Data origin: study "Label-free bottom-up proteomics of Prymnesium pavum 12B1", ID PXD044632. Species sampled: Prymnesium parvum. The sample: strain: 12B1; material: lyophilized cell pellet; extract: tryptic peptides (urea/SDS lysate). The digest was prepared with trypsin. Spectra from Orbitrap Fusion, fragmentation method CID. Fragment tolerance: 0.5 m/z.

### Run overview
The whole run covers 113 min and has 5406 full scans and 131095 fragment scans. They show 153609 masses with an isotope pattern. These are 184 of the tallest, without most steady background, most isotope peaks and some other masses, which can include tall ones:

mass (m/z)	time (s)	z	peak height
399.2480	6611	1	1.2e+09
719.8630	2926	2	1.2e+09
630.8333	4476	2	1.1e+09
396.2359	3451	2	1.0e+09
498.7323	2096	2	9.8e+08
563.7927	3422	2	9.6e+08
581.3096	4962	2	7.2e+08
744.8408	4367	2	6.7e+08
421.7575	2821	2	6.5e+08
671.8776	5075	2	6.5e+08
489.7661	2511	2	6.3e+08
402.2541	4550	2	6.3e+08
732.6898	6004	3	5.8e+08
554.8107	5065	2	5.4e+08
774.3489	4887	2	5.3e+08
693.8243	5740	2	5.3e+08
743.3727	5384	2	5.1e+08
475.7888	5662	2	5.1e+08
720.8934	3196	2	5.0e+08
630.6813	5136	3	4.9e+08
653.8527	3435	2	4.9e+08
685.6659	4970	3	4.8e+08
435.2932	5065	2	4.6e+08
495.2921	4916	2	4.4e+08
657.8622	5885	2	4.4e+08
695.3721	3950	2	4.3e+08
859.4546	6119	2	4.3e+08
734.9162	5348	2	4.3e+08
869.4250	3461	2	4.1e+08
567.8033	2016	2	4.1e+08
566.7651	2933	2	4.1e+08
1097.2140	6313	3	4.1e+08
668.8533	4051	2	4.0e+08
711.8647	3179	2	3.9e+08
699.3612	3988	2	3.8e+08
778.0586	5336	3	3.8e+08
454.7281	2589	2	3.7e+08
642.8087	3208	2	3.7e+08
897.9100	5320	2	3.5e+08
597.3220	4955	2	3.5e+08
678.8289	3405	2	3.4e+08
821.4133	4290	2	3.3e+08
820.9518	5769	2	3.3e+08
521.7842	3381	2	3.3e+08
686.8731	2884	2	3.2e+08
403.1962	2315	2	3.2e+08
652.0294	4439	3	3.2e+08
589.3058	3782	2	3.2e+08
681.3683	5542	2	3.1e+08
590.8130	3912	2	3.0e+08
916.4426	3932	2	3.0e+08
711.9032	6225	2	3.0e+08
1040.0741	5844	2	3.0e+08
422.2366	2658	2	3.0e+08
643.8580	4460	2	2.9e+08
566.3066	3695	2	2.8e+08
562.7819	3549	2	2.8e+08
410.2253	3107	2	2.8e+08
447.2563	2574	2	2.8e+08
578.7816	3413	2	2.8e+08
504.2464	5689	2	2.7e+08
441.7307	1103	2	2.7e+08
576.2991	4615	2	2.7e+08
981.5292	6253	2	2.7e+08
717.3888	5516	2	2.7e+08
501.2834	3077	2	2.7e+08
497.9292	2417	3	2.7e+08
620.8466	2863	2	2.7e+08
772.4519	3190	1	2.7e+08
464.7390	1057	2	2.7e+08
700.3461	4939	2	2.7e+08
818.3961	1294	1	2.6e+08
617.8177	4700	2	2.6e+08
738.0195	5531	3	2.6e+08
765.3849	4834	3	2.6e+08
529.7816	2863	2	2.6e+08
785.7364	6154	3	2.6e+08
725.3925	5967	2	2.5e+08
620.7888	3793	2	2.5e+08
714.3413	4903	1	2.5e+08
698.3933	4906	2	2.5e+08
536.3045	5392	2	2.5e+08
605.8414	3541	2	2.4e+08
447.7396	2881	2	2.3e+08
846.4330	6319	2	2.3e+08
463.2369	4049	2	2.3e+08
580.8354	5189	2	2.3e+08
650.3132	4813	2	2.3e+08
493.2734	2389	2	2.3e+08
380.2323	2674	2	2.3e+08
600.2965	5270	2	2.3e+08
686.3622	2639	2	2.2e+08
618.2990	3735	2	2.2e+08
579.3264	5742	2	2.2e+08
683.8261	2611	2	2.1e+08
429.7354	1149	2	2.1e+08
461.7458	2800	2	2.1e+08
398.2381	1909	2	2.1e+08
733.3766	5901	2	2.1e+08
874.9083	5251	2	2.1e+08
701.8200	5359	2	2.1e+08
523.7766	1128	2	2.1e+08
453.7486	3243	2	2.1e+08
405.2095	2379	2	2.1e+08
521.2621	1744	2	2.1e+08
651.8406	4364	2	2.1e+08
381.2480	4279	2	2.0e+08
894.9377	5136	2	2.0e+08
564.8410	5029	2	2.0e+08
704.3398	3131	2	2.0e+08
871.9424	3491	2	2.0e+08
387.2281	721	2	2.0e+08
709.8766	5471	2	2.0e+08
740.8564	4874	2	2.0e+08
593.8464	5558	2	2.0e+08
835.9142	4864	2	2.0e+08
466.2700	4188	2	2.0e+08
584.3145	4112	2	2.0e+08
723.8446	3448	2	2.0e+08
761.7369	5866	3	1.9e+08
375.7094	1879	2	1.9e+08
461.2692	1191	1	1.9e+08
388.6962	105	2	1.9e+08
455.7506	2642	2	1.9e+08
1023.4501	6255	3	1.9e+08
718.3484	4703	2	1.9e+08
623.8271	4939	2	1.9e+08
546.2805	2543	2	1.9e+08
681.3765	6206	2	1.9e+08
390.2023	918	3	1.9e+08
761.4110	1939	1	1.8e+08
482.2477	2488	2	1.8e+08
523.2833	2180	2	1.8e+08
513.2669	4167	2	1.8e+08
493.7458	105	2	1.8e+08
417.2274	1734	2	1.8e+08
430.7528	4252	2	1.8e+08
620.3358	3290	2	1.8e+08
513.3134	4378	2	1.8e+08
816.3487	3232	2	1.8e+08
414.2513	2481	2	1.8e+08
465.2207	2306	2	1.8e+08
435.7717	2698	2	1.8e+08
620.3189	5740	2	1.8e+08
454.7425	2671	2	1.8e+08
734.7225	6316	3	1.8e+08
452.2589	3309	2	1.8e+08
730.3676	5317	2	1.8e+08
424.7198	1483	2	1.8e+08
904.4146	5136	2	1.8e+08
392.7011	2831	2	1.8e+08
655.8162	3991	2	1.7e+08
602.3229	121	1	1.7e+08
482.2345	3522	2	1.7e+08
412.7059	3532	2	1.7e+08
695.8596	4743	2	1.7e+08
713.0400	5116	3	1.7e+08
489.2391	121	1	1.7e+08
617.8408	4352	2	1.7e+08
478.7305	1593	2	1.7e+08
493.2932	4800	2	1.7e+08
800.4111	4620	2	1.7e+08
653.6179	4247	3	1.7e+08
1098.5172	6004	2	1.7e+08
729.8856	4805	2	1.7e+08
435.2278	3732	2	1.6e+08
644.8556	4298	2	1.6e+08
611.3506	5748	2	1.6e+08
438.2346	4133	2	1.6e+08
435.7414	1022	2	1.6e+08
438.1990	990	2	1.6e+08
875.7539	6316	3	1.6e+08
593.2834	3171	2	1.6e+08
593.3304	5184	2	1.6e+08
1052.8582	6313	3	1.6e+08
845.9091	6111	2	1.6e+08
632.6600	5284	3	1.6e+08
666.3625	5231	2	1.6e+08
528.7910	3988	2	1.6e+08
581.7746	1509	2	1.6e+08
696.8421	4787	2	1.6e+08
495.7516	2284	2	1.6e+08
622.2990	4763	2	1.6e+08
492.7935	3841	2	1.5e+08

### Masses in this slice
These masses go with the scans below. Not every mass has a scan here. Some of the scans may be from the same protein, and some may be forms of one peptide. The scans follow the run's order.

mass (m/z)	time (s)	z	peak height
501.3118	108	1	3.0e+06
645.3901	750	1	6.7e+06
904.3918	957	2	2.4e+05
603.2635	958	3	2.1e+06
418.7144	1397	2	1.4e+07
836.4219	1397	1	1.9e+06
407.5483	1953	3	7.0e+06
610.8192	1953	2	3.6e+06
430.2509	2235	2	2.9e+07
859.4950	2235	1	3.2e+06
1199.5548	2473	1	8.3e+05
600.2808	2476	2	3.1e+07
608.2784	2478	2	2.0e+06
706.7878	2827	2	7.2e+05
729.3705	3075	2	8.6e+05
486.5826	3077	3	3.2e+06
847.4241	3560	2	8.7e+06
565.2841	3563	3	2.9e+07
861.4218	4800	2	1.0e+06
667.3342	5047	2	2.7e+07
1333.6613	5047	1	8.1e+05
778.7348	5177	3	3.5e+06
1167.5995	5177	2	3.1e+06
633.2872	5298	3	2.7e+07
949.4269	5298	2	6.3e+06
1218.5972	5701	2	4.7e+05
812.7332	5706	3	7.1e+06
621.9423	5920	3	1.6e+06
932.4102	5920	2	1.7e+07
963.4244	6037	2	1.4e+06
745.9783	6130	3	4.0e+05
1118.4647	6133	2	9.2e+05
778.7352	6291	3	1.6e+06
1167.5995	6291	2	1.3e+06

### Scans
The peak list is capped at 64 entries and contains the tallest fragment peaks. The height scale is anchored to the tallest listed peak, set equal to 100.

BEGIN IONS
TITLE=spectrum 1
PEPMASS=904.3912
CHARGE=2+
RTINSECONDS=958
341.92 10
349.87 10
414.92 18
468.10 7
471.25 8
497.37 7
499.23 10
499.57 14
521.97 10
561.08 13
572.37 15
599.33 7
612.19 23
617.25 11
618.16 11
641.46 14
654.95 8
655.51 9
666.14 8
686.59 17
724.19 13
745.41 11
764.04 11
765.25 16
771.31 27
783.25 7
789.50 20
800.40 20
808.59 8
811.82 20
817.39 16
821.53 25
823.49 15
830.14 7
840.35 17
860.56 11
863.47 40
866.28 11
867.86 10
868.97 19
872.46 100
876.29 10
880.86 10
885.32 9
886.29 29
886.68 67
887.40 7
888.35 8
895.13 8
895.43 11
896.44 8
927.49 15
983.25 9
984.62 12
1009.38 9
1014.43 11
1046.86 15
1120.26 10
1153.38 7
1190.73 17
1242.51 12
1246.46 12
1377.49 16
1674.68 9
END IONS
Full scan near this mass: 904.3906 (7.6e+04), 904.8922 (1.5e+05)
Peak annotations: 863.47 [b7-H2O+] | 800.40 [y14++] | 927.49 [y9+] | 895.43 [precursor-H2O++] | 1014.43 [y10+] | 499.23 [y5+] | 655.51 [y6+] | 1009.38 [b8+] | 471.25 [b4+] | 1153.38 [b10+]
Best candidate: HAM[Oxidation]DYC[Carbamidomethyl]SQGSRPPGTK (prob. 0.90)

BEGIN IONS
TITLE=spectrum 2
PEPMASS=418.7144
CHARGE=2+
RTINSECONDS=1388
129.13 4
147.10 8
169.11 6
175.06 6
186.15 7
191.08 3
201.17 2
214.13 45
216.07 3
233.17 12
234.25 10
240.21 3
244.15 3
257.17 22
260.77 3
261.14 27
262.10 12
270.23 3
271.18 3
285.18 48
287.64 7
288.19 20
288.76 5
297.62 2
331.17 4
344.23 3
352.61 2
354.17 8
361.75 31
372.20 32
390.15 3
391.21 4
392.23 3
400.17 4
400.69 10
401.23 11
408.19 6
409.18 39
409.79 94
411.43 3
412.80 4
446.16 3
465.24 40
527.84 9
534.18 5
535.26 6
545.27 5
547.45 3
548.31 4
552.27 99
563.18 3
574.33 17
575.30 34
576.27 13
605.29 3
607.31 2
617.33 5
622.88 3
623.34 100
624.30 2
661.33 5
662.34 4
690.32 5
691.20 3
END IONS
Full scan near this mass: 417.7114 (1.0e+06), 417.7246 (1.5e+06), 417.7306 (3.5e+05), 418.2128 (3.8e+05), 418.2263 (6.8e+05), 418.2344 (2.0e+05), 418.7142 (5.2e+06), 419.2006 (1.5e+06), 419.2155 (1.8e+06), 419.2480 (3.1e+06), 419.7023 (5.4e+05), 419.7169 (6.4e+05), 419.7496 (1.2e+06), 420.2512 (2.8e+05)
Peak annotations: 623.34 [y6+] | 552.27 [y5+] | 409.79 [precursor-H2O++] | 285.18 [b4+] | 214.13 [b3+] | 465.24 [y4+] | 372.20 [b5+] | 361.75 [y7++] | 261.14 [y2+] | 257.17 [a4+] | 233.17 [y4++] | 401.23 [a6+] | 354.17 [b5-H2O+] | 147.10 [y1+] | 186.15 [a3+] | 535.26 [y5-NH3+] | 408.19 [y3+] | 690.32 [b8+] | 391.21 [y3-NH3+] | 548.31 [a7+] | 129.13 [y1-H2O+] | 605.29 [y6-H2O+] | 244.15 [y2-NH3+] | 691.20 [b8+ iso1] | 344.23 [a5+] | 624.30 [y6+ iso1]
Best candidate: GGVASGFNK (prob. 0.99)

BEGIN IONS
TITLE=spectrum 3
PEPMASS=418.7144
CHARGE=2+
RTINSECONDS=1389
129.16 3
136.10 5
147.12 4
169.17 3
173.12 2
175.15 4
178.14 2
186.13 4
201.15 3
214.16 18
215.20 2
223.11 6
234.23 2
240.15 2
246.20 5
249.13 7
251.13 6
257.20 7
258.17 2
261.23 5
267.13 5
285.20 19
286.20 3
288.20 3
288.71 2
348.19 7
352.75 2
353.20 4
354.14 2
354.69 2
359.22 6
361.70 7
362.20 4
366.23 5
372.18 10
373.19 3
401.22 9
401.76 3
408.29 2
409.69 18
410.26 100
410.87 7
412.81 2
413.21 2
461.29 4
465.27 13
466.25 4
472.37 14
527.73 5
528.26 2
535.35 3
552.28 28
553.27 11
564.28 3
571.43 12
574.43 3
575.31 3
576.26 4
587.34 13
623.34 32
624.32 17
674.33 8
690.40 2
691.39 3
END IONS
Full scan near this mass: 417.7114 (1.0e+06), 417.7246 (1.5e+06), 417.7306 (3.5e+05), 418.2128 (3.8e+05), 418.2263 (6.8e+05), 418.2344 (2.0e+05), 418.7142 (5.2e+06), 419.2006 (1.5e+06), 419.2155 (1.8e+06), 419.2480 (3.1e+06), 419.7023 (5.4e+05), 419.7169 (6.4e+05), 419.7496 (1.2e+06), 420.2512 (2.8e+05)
The same precursor as scan 2 and at about the same time. Recurring here: that scan's b4+, b5+, y1+, y2+, y3+, y4+, y5+ and y6+.
Peak annotations: 623.34 [y6+] | 552.28 [y5+] | 285.20 [b4+] | 214.16 [b3+] | 409.69 [precursor-H2O++] | 624.32 [y6+ iso1] | 465.27 [y4+] | 553.27 [y5+ iso1] | 372.18 [b5+] | 401.22 [a6+] | 257.20 [a4+] | 267.13 [b4-H2O+] | 261.23 [y2+] | 466.25 [y4+ iso1] | 186.13 [a3+] | 576.26 [b7+] | 147.12 [y1+] | 373.19 [b5+ iso1] | 129.16 [y1-H2O+] | 408.29 [y3+]
Best candidate: GGVASGFNK (prob. 0.99)

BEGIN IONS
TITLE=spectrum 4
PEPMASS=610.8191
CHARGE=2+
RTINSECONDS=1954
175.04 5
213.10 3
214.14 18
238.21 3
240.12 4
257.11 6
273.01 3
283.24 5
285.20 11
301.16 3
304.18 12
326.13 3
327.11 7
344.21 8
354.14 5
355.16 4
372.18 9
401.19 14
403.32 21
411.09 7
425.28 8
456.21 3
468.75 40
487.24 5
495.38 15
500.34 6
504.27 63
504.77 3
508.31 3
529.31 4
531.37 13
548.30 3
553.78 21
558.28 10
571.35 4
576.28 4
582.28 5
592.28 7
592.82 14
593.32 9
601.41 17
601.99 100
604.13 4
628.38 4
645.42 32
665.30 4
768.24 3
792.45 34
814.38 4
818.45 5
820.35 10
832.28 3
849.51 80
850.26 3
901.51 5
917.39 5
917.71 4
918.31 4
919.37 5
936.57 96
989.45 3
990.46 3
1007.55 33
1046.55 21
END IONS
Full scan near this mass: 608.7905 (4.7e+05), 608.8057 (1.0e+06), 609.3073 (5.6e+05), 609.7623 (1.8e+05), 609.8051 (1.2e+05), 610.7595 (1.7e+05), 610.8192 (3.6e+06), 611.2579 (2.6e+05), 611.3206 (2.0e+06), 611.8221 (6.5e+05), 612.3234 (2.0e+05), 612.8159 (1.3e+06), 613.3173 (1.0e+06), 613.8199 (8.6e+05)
Against scan 2, this peptide measures about 384.21 Da heavier. Shared peaks include that scan's b3+, b4+ and b5+. Moved by the same mass, divided by the ion's charge: scan 2's y1+ to 531.37 (y4+ here), y2+ to 645.42 (y5+ here), y3+ to 792.45 (y6+ here), y4+ to 849.51 (y7+ here), y4++ to 425.28 (y7++ here).
Peak annotations: 601.99 [precursor-H2O++] | 936.57 [y8+] | 849.51 [y7+] | 504.27 [y9++] | 468.75 [y8++] | 792.45 [y6+] | 1007.55 [y9+] | 645.42 [y5+] | 1046.55 [b11+] | 553.78 [y10++] | 403.32 [y3+] | 214.14 [b3+] | 495.38 [y9-H2O++] | 531.37 [y4+] | 304.18 [y2+] | 285.20 [b4+] | 558.28 [b7-H2O+] | 372.18 [b5+] | 344.21 [a5+] | 425.28 [y7++] | 257.11 [a4+] | 917.39 [b10+] | 354.14 [b5-H2O+] | 818.45 [b9+] | 175.04 [y1+] | 576.28 [b7+] | 628.38 [y5-NH3+] | 990.46 [y9-NH3+] | 548.30 [a7+]
Best candidate: GGVASGFNKVER (prob. 0.99)

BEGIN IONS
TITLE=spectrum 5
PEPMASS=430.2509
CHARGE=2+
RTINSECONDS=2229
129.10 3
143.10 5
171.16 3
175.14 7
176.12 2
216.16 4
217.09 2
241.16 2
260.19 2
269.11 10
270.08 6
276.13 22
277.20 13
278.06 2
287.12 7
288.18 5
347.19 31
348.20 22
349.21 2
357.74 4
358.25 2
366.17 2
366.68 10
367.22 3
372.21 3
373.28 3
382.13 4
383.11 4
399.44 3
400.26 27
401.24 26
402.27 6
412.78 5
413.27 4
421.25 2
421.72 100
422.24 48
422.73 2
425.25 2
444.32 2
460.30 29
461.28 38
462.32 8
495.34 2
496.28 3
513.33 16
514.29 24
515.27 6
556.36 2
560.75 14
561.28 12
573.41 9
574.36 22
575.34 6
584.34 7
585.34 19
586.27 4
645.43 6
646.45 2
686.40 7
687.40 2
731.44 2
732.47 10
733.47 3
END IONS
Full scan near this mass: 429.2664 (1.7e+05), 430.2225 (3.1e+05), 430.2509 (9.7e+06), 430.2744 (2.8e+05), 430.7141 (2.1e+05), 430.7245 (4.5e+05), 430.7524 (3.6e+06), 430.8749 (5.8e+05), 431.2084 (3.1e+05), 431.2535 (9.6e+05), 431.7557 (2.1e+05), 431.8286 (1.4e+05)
Peak annotations: 421.72 [precursor-H2O++] | 347.19 [y3+] | 460.30 [y4+] | 400.26 [b5+] | 276.13 [y2+] | 513.33 [b6+] | 269.11 [b4-H2O+] | 366.68 [y7++] | 573.41 [y5+] | 175.14 [y1+] | 287.12 [b4+] | 584.34 [b7+] | 216.16 [b3+] | 382.13 [b5-H2O+] | 129.10 [b2+] | 372.21 [a5+] | 495.34 [b6-H2O+]
Best candidate: GASALIATR (prob. 0.99)

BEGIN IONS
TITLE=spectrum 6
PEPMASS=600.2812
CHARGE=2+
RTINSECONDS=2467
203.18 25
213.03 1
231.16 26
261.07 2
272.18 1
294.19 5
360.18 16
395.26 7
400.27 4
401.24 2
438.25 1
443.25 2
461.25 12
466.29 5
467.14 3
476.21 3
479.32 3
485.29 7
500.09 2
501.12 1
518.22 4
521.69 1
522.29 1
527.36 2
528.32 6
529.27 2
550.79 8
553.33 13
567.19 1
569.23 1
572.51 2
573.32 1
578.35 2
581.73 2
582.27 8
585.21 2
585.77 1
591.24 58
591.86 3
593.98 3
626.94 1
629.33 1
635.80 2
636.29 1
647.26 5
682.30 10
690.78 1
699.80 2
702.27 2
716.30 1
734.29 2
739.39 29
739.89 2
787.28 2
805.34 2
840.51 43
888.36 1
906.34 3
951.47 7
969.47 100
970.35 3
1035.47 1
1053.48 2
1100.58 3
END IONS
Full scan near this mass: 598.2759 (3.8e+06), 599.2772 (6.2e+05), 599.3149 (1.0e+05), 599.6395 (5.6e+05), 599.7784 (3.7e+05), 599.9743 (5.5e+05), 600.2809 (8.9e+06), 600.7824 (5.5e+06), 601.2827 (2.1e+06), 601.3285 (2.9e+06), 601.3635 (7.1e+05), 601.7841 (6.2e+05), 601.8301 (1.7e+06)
Peak annotations: 969.47 [y9+] | 591.24 [precursor-H2O++] | 840.51 [y8+] | 739.39 [y7+] | 231.16 [b2+] | 203.18 [a2+] | 360.18 [b3+] | 553.33 [y5+] | 461.25 [b4+] | 682.30 [y6+] | 550.79 [y10++] | 395.26 [y3+] | 951.47 [y9-H2O+] | 485.29 [y9++] | 466.29 [y4+] | 647.26 [b6+] | 294.19 [y2+] | 518.22 [b5+] | 476.21 [y9-H2O++] | 1100.58 [y10+] | 906.34 [b9+] | 970.35 [y9+ iso1] | 805.34 [b8+] | 443.25 [b4-H2O+] | 734.29 [b7+] | 1053.48 [b10+]
Best candidate: VMETGESATFK (prob. 0.99)

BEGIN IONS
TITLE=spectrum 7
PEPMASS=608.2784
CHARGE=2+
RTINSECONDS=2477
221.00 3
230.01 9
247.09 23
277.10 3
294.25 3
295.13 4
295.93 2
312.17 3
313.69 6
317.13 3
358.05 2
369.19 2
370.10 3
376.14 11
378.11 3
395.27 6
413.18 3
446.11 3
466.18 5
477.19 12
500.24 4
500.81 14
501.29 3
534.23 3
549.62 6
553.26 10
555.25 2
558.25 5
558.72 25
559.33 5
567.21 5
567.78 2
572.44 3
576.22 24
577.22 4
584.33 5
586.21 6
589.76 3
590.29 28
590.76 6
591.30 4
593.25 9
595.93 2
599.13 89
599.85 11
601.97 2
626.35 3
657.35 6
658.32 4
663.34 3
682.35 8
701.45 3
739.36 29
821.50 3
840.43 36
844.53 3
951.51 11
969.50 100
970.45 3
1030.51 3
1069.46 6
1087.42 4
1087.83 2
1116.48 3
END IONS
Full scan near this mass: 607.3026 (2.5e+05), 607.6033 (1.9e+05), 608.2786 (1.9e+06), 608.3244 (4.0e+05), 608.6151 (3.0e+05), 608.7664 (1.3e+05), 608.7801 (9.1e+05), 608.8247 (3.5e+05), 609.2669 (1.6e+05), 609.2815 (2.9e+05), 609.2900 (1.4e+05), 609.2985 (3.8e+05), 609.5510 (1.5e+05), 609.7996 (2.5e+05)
Against scan 6, this peptide measures about 15.99 Da heavier. The peaks in common include scan 6's y2+, y3+, y4+, y5+, y6+, y7+, y8+ and y9+. Shifted by that mass: that scan's b2+ to 247.09, b3+ to 376.14, b4+ to 477.19, b5+ to 534.23, b6+ to 663.34.
Peak annotations: 969.50 [y9+] | 599.13 [precursor-H2O++] | 840.43 [y8+] | 739.36 [y7+] | 558.72 [y10++] | 247.09 [b2+] | 477.19 [b4+] | 376.14 [b3+] | 951.51 [y9-H2O+] | 553.26 [y5+] | 682.35 [y6+] | 395.27 [y3+] | 1069.46 [b10+] | 466.18 [y4+] | 294.25 [y2+] | 534.23 [b5+] | 1116.48 [y10+] | 663.34 [b6+] | 970.45 [y9+ iso1] | 358.05 [b3-H2O+]
Best candidate: VM[Oxidation]ETGESATFK (prob. 0.99)

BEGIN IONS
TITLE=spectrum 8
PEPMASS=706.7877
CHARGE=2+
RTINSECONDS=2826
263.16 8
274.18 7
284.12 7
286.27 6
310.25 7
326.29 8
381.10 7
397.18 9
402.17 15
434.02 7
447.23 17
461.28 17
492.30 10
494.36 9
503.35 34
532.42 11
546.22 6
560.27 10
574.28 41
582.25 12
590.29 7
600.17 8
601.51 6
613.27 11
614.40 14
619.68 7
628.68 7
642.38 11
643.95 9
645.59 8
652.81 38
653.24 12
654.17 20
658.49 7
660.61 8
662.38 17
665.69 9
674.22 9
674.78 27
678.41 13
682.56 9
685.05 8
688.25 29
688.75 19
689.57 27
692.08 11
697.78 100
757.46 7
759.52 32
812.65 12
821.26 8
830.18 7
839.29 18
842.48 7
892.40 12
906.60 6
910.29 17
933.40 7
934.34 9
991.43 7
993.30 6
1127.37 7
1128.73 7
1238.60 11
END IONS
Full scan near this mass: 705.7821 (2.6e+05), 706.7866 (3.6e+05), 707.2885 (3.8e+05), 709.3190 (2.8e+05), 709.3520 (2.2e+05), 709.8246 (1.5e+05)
Peak annotations: 697.78 [precursor-H2O++] | 574.28 [y5+] | 503.35 [y4+] | 759.52 [y8+] | 654.17 [b5+] | 839.29 [b8+] | 910.29 [b9+] | 402.17 [y3+] | 892.40 [b9-H2O+] | 1238.60 [b12+] | 821.26 [b8-H2O+] | 263.16 [b2+] | 274.18 [y2+] | 993.30 [b10-H2O+] | 906.60 [y9+]
Best candidate: M[Oxidation]DDEM[Oxidation]GGAATQVR (prob. 0.99)

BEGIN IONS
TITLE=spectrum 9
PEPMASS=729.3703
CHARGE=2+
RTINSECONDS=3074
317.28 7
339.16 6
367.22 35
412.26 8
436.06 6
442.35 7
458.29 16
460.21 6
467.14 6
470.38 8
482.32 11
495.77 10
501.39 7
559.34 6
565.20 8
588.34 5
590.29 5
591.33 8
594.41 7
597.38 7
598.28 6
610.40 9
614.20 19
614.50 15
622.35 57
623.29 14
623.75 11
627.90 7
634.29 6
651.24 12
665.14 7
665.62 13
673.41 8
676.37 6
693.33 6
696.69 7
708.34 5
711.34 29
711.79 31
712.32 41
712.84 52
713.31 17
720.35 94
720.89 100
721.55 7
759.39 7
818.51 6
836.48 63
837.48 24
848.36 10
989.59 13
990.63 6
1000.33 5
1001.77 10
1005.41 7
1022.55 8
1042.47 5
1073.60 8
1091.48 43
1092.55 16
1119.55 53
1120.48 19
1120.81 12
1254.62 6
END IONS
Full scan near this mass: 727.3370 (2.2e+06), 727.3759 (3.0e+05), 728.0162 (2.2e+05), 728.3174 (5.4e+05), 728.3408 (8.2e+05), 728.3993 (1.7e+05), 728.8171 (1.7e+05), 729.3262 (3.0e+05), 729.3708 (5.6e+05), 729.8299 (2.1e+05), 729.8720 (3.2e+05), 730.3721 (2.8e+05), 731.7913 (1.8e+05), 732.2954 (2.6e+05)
Peak annotations: 720.35 [precursor-H2O++] | 836.48 [y7+] | 622.35 [b5+] | 1119.55 [y9+] | 1091.48 [b9+] | 367.22 [y3+] | 837.48 [y7+ iso1] | 1120.48 [y9+ iso1] | 1092.55 [b9+ iso1] | 623.29 [b5+ iso1] | 482.32 [y4+] | 848.36 [b7+] | 610.40 [y5+] | 1022.55 [y8+] | 1073.60 [b9-H2O+] | 594.41 [a5+] | 1005.41 [y8-NH3+] | 1254.62 [b10+] | 339.16 [b3+] | 818.51 [y7-H2O+]
Best candidate: [Gln->pyro-Glu]-QVKPWPEKDYGK (prob. 0.99)

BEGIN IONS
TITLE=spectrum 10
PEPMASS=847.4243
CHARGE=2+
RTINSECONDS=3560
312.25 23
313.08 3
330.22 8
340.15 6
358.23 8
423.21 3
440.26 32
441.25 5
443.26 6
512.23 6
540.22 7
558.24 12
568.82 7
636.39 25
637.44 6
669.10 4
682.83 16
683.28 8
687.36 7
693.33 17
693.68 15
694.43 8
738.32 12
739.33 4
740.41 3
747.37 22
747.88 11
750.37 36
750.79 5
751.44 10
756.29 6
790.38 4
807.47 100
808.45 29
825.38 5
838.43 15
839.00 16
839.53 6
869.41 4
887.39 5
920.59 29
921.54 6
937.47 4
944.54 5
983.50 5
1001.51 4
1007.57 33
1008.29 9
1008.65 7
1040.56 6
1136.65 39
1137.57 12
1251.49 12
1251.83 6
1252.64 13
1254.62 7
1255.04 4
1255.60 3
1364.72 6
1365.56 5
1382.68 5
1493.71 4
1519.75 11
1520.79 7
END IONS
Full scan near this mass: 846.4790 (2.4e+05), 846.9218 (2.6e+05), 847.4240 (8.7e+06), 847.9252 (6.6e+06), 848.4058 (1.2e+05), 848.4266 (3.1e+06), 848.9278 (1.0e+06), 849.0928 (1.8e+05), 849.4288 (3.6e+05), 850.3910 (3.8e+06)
Peak annotations: 807.47 [y8+] | 1136.65 [y11+] | 750.37 [y7+] | 1007.57 [y10+] | 440.26 [y3+] | 920.59 [y9+] | 808.45 [y8+ iso1] | 636.39 [y5+] | 312.25 [y2+] | 747.37 [y14++] | 693.33 [y6+] | 682.83 [y13++] | 838.43 [precursor-H2O++] | 1251.49 [y12+] | 558.24 [b5+] | 1519.75 [b15+] | 330.22 [b3+] | 568.82 [y11++] | 1520.79 [b15+ iso1] | 687.36 [b6+] | 1254.62 [b13+] | 540.22 [b5-H2O+] | 921.54 [y9+ iso1] | 443.26 [b4+] | 756.29 [b7-H2O+] | 637.44 [y5+ iso1] | 1040.56 [b11-H2O+] | 983.50 [b10-H2O+] | 944.54 [b9+] | 1382.68 [b14+] | 887.39 [b8+] | 441.25 [y3+ iso1] | 1493.71 [y14+] | 869.41 [b8-H2O+] | 1001.51 [b10+] | 790.38 [y8-NH3+] | 423.21 [y3-NH3+]
Best candidate: TVELDESLGGGPVQHR (prob. 0.99)

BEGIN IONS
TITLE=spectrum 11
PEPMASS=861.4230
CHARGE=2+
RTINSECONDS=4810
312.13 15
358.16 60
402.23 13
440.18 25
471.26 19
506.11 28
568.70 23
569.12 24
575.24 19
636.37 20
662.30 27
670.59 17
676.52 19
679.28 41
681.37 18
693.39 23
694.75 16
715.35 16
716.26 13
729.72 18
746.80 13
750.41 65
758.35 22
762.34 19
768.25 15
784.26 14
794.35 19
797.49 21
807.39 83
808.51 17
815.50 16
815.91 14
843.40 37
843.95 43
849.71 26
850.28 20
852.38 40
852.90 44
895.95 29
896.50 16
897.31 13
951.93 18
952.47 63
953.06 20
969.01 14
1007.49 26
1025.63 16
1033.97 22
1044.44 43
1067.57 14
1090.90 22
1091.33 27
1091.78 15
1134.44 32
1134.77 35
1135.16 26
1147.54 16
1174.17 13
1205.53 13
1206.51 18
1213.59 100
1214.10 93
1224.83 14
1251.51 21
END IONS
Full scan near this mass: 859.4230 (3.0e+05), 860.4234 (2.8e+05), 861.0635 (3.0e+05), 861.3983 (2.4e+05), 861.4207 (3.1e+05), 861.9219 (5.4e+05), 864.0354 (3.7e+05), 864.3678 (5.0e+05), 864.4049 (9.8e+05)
Compared with scan 10, this peptide measures about 28.00 Da heavier. The peaks in common include scan 10's y2+, y3+, y5+, y6+, y7+, y8+, y10+ and y12+. Moved by the same mass: scan 10's b3+ to 358.16, b4+ to 471.26, b6+ to 715.35.
Peak annotations: 807.39 [y8+] | 750.41 [y7+] | 358.16 [b3+] | 852.38 [precursor-H2O++] | 1007.49 [y10+] | 440.18 [y3+] | 693.39 [y6+] | 1251.51 [y12+] | 636.37 [y5+] | 471.26 [b4+] | 808.51 [y8+ iso1] | 715.35 [b6+] | 312.13 [y2+] | 784.26 [b7-H2O+]
Best candidate: [Formyl]-TVELDESLGGGPVQHR (prob. 0.85)

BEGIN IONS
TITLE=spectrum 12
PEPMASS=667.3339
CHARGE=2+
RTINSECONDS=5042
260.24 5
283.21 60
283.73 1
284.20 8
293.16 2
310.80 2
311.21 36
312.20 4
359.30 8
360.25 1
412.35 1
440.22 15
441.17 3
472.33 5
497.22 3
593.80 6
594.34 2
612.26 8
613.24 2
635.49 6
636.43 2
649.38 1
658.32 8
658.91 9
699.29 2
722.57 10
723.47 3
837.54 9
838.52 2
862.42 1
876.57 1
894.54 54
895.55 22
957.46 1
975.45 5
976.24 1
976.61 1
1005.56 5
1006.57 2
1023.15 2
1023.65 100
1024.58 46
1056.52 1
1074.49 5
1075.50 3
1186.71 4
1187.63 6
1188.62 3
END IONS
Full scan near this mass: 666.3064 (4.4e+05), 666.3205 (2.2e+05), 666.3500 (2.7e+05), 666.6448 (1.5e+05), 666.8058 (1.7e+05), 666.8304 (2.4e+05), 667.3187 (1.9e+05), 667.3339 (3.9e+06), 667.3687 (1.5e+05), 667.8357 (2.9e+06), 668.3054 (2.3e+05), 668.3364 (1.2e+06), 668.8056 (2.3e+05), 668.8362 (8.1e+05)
Peak annotations: 1023.65 [y9+] | 283.21 [a2+] | 894.54 [y8+] | 1024.58 [y9+ iso1] | 311.21 [b2+] | 895.55 [y8+ iso1] | 440.22 [b3+] | 722.57 [y6+] | 837.54 [y7+] | 658.32 [precursor-H2O++] | 359.30 [y3+] | 612.26 [b5+] | 635.49 [y5+] | 593.80 [y10++] | 1187.63 [b10+] | 1074.49 [b9+] | 1005.56 [y9-H2O+] | 260.24 [y2+] | 975.45 [b8+] | 472.33 [y4+] | 1186.71 [y10+] | 1075.50 [b9+ iso1] | 723.47 [y6+ iso1] | 497.22 [b4+] | 441.17 [b3+ iso1] | 1188.62 [b10+ iso1] | 636.43 [y5+ iso1] | 293.16 [b2-H2O+] | 613.24 [b5+ iso1] | 838.52 [y7+ iso1] | 699.29 [b6+] | 1056.52 [b9-H2O+] | 957.46 [b8-H2O+] | 862.42 [b7+] | 360.25 [y3+ iso1] | 876.57 [y8-H2O+]
Best candidate: FYEGDSYIVLK (prob. 0.99)

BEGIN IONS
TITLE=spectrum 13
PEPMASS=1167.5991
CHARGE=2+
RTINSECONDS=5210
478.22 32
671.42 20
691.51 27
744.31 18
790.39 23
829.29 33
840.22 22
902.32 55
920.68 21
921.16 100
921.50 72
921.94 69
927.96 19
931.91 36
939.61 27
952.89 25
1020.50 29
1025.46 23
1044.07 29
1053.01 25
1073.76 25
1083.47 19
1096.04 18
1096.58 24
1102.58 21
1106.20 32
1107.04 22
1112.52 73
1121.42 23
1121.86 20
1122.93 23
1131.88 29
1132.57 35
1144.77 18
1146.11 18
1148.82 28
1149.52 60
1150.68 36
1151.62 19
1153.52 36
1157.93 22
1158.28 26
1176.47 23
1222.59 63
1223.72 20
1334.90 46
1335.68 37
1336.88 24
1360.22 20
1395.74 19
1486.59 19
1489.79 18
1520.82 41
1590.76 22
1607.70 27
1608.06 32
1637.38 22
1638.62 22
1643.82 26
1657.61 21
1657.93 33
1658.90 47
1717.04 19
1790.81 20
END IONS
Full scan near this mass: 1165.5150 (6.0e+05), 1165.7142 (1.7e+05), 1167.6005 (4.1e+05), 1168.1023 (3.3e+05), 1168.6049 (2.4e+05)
Peak annotations: 1112.52 [b11+] | 1222.59 [y12+] | 1520.82 [y15+] | 1335.68 [y13+] | 1020.50 [y10+] | 1607.70 [y16+] | 1643.82 [b16+] | 1336.88 [y13+ iso1] | 1121.42 [y11+] | 790.39 [y8+] | 1590.76 [y16-NH3+] | 1223.72 [y12+ iso1]
Best candidate: LIQVSDASGQLTTTEVASGELSK (prob. 0.90)

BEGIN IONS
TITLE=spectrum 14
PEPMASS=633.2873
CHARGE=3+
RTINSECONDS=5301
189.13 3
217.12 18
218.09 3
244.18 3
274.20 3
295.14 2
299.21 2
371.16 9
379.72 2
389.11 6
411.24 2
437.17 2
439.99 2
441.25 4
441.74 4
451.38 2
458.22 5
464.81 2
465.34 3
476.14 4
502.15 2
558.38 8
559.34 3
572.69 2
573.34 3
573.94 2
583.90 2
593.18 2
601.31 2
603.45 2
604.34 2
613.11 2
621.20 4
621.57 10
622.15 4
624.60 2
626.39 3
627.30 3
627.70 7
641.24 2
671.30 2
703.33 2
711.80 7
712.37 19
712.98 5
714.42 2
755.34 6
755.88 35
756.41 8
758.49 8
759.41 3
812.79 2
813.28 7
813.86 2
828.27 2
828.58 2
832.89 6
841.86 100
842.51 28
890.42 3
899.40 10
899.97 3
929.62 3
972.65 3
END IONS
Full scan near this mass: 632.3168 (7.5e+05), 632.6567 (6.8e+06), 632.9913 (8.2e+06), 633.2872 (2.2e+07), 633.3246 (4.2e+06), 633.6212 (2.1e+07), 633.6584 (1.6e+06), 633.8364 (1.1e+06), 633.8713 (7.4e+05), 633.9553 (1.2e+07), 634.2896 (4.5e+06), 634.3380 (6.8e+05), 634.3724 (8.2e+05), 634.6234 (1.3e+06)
Peak annotations: 841.86 [y15++] | 217.12 [b2+] | 899.40 [y16++] | 621.57 [y11-H2O++] | 371.16 [b4-H2O+] | 558.38 [y4+] | 758.49 [y6+] | 711.80 [y12++] | 755.34 [y13++] | 389.11 [b4+] | 458.22 [b5-H2O+] | 476.14 [b5+] | 189.13 [a2+] | 759.41 [y6+ iso1] | 559.34 [y4+ iso1] | 464.81 [y8++] | 411.24 [y3+]
Best candidate: TDGDSYDTDGISLFHVR (prob. 0.99)

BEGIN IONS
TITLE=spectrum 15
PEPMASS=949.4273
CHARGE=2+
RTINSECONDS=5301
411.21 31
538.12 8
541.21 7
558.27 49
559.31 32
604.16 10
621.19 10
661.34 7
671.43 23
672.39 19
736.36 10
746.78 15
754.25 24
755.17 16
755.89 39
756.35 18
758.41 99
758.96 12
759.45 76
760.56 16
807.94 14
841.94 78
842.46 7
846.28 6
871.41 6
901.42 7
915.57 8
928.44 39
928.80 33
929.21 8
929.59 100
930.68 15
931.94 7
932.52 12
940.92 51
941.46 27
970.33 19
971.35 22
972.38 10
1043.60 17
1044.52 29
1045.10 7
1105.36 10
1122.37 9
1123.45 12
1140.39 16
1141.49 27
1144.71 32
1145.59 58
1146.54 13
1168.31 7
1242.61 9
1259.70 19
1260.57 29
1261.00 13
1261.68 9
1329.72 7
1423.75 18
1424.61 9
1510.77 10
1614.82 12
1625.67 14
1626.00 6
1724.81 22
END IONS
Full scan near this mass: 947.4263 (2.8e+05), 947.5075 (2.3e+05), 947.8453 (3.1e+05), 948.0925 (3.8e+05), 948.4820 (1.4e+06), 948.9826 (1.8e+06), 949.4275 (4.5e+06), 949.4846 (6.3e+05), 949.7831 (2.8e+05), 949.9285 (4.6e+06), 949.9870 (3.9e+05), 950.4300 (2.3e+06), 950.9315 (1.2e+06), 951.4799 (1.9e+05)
Same neutral mass as scan 14, at another charge and at about the same time. Shared peaks include that scan's y3+, y4+ and y6+.
Peak annotations: 758.41 [y6+] | 558.27 [y4+] | 928.44 [y8+] | 1144.71 [y10+] | 411.21 [y3+] | 754.25 [b7+] | 671.43 [y5+] | 1259.70 [y11+] | 970.33 [b9+] | 1043.60 [y9+] | 1140.39 [b11+] | 736.36 [b7-H2O+] | 621.19 [b6-H2O+] | 1122.37 [b11-H2O+] | 1242.61 [y11-NH3+] | 541.21 [y4-NH3+] | 871.41 [y7+]
Best candidate: TDGDSYDTDGISLFHVR (prob. 0.99)

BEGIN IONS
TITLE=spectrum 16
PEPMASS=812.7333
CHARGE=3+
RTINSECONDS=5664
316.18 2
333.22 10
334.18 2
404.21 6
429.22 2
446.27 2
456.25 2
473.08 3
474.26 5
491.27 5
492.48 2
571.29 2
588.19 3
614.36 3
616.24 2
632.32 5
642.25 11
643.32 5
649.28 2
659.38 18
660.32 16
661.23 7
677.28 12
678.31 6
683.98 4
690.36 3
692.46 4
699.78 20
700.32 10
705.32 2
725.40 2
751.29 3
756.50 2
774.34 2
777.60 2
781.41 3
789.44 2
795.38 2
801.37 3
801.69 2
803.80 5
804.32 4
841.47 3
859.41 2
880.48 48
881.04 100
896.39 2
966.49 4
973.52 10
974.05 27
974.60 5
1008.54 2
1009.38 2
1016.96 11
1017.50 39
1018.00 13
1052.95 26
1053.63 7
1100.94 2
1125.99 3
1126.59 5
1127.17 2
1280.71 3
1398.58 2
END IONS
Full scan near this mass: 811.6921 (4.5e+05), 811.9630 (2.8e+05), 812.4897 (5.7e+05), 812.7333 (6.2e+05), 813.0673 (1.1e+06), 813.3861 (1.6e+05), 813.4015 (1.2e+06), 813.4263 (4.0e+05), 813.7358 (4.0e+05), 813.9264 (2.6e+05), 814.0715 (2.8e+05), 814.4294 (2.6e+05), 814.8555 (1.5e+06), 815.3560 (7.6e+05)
Peak annotations: 880.48 [y17++] | 1017.50 [y19++] | 1052.95 [y20++] | 659.38 [b6-H2O+] | 677.28 [b6+] | 333.22 [b3+] | 700.32 [b14++] | 973.52 [y18++] | 404.21 [b4+] | 678.31 [b6+ iso1] | 491.27 [b5+] | 474.26 [b5-NH3+] | 801.37 [b16-H2O++] | 614.36 [b12++] | 1280.71 [y12+] | 756.50 [b7-H2O+]
Best candidate: ANFASWPDPVAAATYGYQPGKPK (prob. 0.90)

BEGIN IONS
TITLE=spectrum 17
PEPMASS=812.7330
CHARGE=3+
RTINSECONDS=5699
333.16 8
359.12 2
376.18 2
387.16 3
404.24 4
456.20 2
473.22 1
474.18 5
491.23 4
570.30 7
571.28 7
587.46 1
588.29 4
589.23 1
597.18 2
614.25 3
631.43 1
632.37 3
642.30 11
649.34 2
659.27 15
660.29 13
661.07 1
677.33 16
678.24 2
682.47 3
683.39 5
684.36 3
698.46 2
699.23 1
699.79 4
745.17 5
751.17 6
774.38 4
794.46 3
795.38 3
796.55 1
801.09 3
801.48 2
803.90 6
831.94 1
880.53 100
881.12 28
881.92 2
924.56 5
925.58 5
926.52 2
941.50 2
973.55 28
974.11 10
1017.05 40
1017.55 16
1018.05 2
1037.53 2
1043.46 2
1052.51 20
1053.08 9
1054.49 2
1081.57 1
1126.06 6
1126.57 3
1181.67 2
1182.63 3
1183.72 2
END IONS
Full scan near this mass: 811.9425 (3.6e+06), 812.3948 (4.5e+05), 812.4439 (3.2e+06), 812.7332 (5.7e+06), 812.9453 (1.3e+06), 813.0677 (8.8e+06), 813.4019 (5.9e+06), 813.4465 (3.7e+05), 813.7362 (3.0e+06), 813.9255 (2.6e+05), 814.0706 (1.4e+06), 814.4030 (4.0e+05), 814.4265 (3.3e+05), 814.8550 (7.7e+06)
The same precursor as scan 16. Recurring here: scan 16's b4+, b5+, b6+, b12++, y17++, y18++, y19++ and y20++.
Peak annotations: 880.53 [y17++] | 1017.05 [y19++] | 973.55 [y18++] | 1052.51 [y20++] | 677.33 [b6+] | 659.27 [b6-H2O+] | 333.16 [b3+] | 1126.06 [y21++] | 474.18 [b5-NH3+] | 491.23 [b5+] | 404.24 [b4+] | 387.16 [b4-NH3+] | 614.25 [b12++] | 801.48 [b16-H2O++] | 678.24 [b6+ iso1]
Best candidate: ANFASWPDPVAAATYGYQPGKPK (prob. 0.90)

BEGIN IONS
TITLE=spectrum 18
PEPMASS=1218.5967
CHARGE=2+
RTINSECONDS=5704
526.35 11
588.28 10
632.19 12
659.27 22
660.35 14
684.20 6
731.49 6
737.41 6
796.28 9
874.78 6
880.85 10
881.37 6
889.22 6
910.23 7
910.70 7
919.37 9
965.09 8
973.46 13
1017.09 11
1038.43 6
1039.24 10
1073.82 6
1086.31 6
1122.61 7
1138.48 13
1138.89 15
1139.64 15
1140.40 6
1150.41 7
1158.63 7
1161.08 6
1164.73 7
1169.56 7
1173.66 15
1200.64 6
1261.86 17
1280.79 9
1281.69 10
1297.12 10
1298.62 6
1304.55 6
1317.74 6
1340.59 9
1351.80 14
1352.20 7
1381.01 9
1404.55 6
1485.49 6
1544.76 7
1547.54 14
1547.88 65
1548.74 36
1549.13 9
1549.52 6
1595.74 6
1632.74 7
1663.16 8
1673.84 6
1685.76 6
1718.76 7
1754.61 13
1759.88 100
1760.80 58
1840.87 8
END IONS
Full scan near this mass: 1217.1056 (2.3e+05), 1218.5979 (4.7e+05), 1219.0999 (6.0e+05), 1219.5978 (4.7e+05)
Same neutral mass as scan 16, at another charge. The peaks in common include that scan's y12+, y17++, y18++ and y19++.
Peak annotations: 1759.88 [y17+] | 1547.88 [y15+] | 1760.80 [y17+ iso1] | 1548.74 [y15+ iso1] | 659.27 [b6-H2O+] | 1139.64 [b11-NH3+] | 1351.80 [y13+] | 973.46 [y18++] | 1138.48 [y10+ or b11-H2O+] | 526.35 [y5+] | 1017.09 [y19++] | 1281.69 [b13-NH3+] | 880.85 [y17++] | 1280.79 [y12+] | 1544.76 [b15-H2O+] | 1298.62 [b13+] | 889.22 [b8+]
Best candidate: ANFASWPDPVAAATYGYQPGKPK (prob. 0.90)

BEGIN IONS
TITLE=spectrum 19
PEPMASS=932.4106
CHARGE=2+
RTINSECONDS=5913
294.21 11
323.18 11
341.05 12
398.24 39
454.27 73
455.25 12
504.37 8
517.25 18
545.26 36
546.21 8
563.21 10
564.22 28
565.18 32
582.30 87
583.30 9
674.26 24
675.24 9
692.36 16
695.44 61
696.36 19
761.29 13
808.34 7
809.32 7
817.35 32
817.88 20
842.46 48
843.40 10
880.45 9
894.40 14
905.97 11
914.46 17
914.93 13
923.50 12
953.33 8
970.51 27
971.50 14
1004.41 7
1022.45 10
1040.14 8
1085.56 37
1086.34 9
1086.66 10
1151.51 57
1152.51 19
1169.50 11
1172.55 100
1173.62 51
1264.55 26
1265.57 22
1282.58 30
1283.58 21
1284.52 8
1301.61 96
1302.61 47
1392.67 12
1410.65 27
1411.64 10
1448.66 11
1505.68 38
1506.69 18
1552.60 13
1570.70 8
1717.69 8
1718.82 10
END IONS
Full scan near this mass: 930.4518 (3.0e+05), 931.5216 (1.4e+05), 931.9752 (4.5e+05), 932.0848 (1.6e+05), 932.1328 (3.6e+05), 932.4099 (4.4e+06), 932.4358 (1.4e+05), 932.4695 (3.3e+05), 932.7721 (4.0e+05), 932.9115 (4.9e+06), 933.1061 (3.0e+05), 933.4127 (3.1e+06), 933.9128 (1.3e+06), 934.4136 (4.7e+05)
Peak annotations: 1172.55 [y9+] | 1301.61 [y10+] | 582.30 [y4+] | 454.27 [y3+] | 695.44 [y5+] | 1151.51 [b10-H2O+] | 1173.62 [y9+ iso1] | 842.46 [y6+] | 1302.61 [y10+ iso1] | 398.24 [b4-H2O+] | 1505.68 [y12+] | 1085.56 [y8+] | 545.26 [b5-H2O+] | 817.35 [y13++] | 1282.58 [b11+] | 564.22 [y4-H2O+] | 970.51 [y7+] | 1410.65 [b12+] | 1264.55 [b11-H2O+] | 674.26 [b6-H2O+] | 696.36 [y5+ iso1] | 1506.69 [y12+ iso1] | 692.36 [b6+] | 894.40 [b8+] | 971.50 [y7+ iso1] | 1552.60 [b13-H2O+] | 761.29 [b7-H2O+] | 341.05 [b3-H2O+] | 923.50 [precursor-H2O++] | 1392.67 [b12-H2O+] | 455.25 [y3+ iso1] | 1169.50 [b10+] | 294.21 [y2+] | 1448.66 [y11+] | 1718.82 [b14+ iso1] | 563.21 [b5+] | 1411.64 [b12+ iso1] | 1022.45 [b9+] | 843.40 [y6+ iso1] | 583.30 [y4+ iso1] | 1717.69 [b14+] | 1570.70 [b13+] | 808.34 [y13-H2O++] | 1004.41 [b9-H2O+]
Best candidate: ETQGFESDQFLQC[Carbamidomethyl]FK (prob. 0.99)

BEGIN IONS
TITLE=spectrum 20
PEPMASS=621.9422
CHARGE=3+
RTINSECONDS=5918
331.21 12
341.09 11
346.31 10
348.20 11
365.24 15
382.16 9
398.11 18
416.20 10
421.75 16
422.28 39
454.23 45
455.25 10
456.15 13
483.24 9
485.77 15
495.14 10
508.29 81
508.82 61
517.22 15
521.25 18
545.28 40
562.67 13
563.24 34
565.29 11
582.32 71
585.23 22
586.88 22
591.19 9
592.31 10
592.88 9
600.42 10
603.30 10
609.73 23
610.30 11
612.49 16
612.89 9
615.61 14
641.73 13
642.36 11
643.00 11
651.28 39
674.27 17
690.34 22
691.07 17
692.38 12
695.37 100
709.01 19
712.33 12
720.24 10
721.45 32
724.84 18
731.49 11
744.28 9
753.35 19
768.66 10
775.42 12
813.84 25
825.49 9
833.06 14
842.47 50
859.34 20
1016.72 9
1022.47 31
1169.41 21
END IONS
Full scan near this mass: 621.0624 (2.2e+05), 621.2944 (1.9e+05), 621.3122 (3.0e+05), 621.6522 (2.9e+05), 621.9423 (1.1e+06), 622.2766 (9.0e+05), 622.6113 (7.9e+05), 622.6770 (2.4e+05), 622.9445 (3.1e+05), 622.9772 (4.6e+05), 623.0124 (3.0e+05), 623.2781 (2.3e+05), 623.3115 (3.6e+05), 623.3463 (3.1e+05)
Same neutral mass as scan 19, at another charge and at about the same time. Recurring here: that scan's b5+, b6+, b9+, b10+, y3+, y4+, y5+ and y6+.
Peak annotations: 695.37 [y5+] | 582.32 [y4+] | 842.47 [y6+] | 454.23 [y3+] | 545.28 [b5-H2O+] | 651.28 [y10++] | 563.24 [b5+] | 1022.47 [b9+] | 585.23 [b10++] | 586.88 [y9++] | 1169.41 [b10+] | 859.34 [b14++] | 753.35 [y12++] | 724.84 [y11++] | 674.27 [b6-H2O+] | 421.75 [y6++] | 485.77 [y7++] | 641.73 [b11++] | 331.21 [a3+] | 692.38 [b6+] | 348.20 [y5++] | 565.29 [y4-NH3+] | 455.25 [y3+ iso1] | 416.20 [b4+]
Best candidate: ETQGFESDQFLQC[Carbamidomethyl]FK (prob. 0.99)

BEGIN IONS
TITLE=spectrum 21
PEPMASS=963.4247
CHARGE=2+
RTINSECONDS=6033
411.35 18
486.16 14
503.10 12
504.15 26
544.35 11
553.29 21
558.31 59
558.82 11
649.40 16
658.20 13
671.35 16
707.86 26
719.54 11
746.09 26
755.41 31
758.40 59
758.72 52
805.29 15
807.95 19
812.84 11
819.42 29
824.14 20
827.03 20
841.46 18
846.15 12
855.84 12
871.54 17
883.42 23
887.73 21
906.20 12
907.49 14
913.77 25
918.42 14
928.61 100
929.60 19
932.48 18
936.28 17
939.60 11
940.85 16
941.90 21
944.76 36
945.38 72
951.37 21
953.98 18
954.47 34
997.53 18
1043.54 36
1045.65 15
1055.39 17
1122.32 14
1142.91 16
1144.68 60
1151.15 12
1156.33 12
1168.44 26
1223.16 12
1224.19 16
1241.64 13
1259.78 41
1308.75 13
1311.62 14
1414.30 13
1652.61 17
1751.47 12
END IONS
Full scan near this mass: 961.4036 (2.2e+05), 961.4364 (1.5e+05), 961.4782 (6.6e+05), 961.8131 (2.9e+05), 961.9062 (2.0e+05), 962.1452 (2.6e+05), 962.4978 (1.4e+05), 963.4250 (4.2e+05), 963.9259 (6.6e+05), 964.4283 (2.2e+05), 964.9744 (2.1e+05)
Peak annotations: no assignments
Best candidate: not identified

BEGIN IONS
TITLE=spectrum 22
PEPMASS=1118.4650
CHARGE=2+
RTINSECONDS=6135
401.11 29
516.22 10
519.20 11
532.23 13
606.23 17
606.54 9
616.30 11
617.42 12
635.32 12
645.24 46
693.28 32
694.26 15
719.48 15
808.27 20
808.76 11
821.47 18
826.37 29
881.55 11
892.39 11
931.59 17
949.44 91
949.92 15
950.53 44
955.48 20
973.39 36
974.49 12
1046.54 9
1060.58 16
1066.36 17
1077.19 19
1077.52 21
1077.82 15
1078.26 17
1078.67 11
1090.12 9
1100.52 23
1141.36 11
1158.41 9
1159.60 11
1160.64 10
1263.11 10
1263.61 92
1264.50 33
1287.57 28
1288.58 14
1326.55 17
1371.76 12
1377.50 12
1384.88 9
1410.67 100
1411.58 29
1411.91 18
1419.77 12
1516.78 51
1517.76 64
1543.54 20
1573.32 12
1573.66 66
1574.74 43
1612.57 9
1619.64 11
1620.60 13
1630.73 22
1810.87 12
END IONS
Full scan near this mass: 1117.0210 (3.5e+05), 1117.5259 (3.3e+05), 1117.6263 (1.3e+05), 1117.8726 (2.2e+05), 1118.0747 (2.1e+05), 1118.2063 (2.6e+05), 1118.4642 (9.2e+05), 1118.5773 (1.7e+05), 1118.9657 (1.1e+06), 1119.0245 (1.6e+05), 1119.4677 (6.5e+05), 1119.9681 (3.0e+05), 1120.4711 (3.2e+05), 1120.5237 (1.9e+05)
Peak annotations: 1410.67 [y12+] | 1263.61 [y11+] | 949.44 [y9+] | 1573.66 [y13+] | 645.24 [b5-H2O+] | 1574.74 [y13+ iso1] | 973.39 [b7+] | 1264.50 [y11+ iso1] | 693.28 [y6+] | 826.37 [b6+] | 401.11 [b3-H2O+] | 1411.58 [y12+ iso1] | 1287.57 [b9+] | 1630.73 [b13+] | 1077.52 [y10+] | 955.48 [b7-H2O+] | 1543.54 [b12+] | 808.27 [b6-H2O+] | 821.47 [y7+] | 606.23 [y5+] | 1326.55 [b10-H2O+] | 694.26 [y6+ iso1] | 1288.58 [b9+ iso1] | 532.23 [b4-H2O+] | 635.32 [a5+] | 974.49 [b7+ iso1] | 892.39 [y8+] | 1159.60 [b8+] | 519.20 [y4+]
Best candidate: EEC[Carbamidomethyl]MLYFWQGAQSSQDEK (prob. 0.99)

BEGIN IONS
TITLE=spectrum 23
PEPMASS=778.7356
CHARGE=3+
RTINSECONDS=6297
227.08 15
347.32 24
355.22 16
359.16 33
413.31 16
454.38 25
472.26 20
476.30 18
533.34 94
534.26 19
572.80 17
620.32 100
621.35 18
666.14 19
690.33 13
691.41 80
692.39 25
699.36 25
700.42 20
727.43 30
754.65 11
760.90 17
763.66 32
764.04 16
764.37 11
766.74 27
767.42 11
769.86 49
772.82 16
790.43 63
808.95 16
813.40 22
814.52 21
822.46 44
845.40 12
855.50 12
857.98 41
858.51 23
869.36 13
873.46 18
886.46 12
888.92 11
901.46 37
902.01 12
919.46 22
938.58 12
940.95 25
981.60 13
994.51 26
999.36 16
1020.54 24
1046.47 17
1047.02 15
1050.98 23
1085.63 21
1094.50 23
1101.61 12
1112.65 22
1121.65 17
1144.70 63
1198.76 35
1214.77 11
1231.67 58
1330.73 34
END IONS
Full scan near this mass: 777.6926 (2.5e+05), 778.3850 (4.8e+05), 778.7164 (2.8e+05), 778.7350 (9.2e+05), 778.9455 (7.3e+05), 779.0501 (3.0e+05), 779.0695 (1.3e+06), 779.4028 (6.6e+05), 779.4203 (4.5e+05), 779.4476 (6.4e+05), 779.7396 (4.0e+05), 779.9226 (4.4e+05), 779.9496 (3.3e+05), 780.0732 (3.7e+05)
The same neutral mass as scan 13, in a different charge state, but 18 min later. Recurring here: scan 13's b11+, y8+, y10+ and y11+.
Peak annotations: 620.32 [y6+] | 533.34 [y5+] | 691.41 [y7+] | 790.43 [y8+] | 822.46 [b16++] | 857.98 [b17++] | 901.46 [b18++] | 727.43 [b7+] | 994.51 [b20++] | 940.95 [y19++] | 699.36 [b14-H2O++ or a7+] | 692.39 [y7+ iso1] | 454.38 [b4+] | 1020.54 [y10+] | 347.32 [y3+] | 1094.50 [b22++] | 1050.98 [b21++] | 1112.65 [b11+] | 919.46 [y9+] | 1085.63 [b22-H2O++] | 534.26 [y5+ iso1] | 476.30 [y4+] | 621.35 [y6+ iso1] | 760.90 [y15++] | 1121.65 [y11+] | 355.22 [b3+] | 764.04 [b15-H2O++] | 227.08 [b2+] | 981.60 [b10-H2O+ or y20-H2O++]
Best candidate: LIQVSDASGQLTTTEVASGELSK (prob. 0.99)

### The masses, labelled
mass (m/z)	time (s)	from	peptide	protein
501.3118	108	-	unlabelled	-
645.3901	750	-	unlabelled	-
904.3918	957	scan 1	HAM[Oxidation]DYC[Carbamidomethyl]SQGSRPPGTK	HP domain-containing protein (A0AB34JQ23)
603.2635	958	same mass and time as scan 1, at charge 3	HAM[Oxidation]DYC[Carbamidomethyl]SQGSRPPGTK	HP domain-containing protein (A0AB34JQ23)
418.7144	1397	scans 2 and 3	GGVASGFNK	HP domain-containing protein (A0AB34JQ23)
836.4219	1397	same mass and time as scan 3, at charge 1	GGVASGFNK	HP domain-containing protein (A0AB34JQ23)
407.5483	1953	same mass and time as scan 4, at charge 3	GGVASGFNKVER	HP domain-containing protein (A0AB34JQ23)
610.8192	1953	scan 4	GGVASGFNKVER	HP domain-containing protein (A0AB34JQ23)
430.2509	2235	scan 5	GASALIATR	HP domain-containing protein (A0AB34JQ23)
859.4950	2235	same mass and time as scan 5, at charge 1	GASALIATR	HP domain-containing protein (A0AB34JQ23)
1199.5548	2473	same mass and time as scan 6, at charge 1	VMETGESATFK	HP domain-containing protein (A0AB34JQ23)
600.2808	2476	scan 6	VMETGESATFK	HP domain-containing protein (A0AB34JQ23)
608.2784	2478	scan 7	VM[Oxidation]ETGESATFK	HP domain-containing protein (A0AB34JQ23)
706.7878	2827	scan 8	M[Oxidation]DDEM[Oxidation]GGAATQVR	HP domain-containing protein (A0AB34JQ23)
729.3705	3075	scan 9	[Gln->pyro-Glu]-QVKPWPEKDYGK	HP domain-containing protein (A0AB34JQ23)
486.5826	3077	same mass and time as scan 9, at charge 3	[Gln->pyro-Glu]-QVKPWPEKDYGK	HP domain-containing protein (A0AB34JQ23)
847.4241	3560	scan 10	TVELDESLGGGPVQHR	HP domain-containing protein (A0AB34JQ23)
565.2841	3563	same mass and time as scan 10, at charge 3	TVELDESLGGGPVQHR	HP domain-containing protein (A0AB34JQ23)
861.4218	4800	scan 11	[Formyl]-TVELDESLGGGPVQHR	HP domain-containing protein (A0AB34JQ23)
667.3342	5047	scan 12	FYEGDSYIVLK	HP domain-containing protein (A0AB34JQ23)
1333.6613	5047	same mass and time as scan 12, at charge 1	FYEGDSYIVLK	HP domain-containing protein (A0AB34JQ23)
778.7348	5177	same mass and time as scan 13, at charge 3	LIQVSDASGQLTTTEVASGELSK	HP domain-containing protein (A0AB34JQ23)
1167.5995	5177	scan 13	LIQVSDASGQLTTTEVASGELSK	HP domain-containing protein (A0AB34JQ23)
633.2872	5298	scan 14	TDGDSYDTDGISLFHVR	HP domain-containing protein (A0AB34JQ23)
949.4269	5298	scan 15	TDGDSYDTDGISLFHVR	HP domain-containing protein (A0AB34JQ23)
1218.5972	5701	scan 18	ANFASWPDPVAAATYGYQPGKPK	HP domain-containing protein (A0AB34JQ23)
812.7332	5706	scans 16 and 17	ANFASWPDPVAAATYGYQPGKPK	HP domain-containing protein (A0AB34JQ23)
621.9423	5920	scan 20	ETQGFESDQFLQC[Carbamidomethyl]FK	HP domain-containing protein (A0AB34JQ23)
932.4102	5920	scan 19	ETQGFESDQFLQC[Carbamidomethyl]FK	HP domain-containing protein (A0AB34JQ23)
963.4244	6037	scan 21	unlabelled	-
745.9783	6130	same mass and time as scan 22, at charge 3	EEC[Carbamidomethyl]MLYFWQGAQSSQDEK	HP domain-containing protein (A0AB34JQ23)
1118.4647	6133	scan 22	EEC[Carbamidomethyl]MLYFWQGAQSSQDEK	HP domain-containing protein (A0AB34JQ23)
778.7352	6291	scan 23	LIQVSDASGQLTTTEVASGELSK	HP domain-containing protein (A0AB34JQ23)
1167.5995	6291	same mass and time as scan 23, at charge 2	LIQVSDASGQLTTTEVASGELSK	HP domain-containing protein (A0AB34JQ23)

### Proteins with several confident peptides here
- Scans 1, 2, 3, 4, 5, 6, 7, 8, 9, 10, 11, 12, 13, 14, 15, 16, 17, 18, 19, 20, 22 and 23: 14 peptides of HP domain-containing protein (AB1Y20_017897, A0AB34JQ23). These scans cover residues 40-62, 96-126, 133-144, 260-282, 318-333, 337-370, 448-487 and 520-536 of its 837 residues.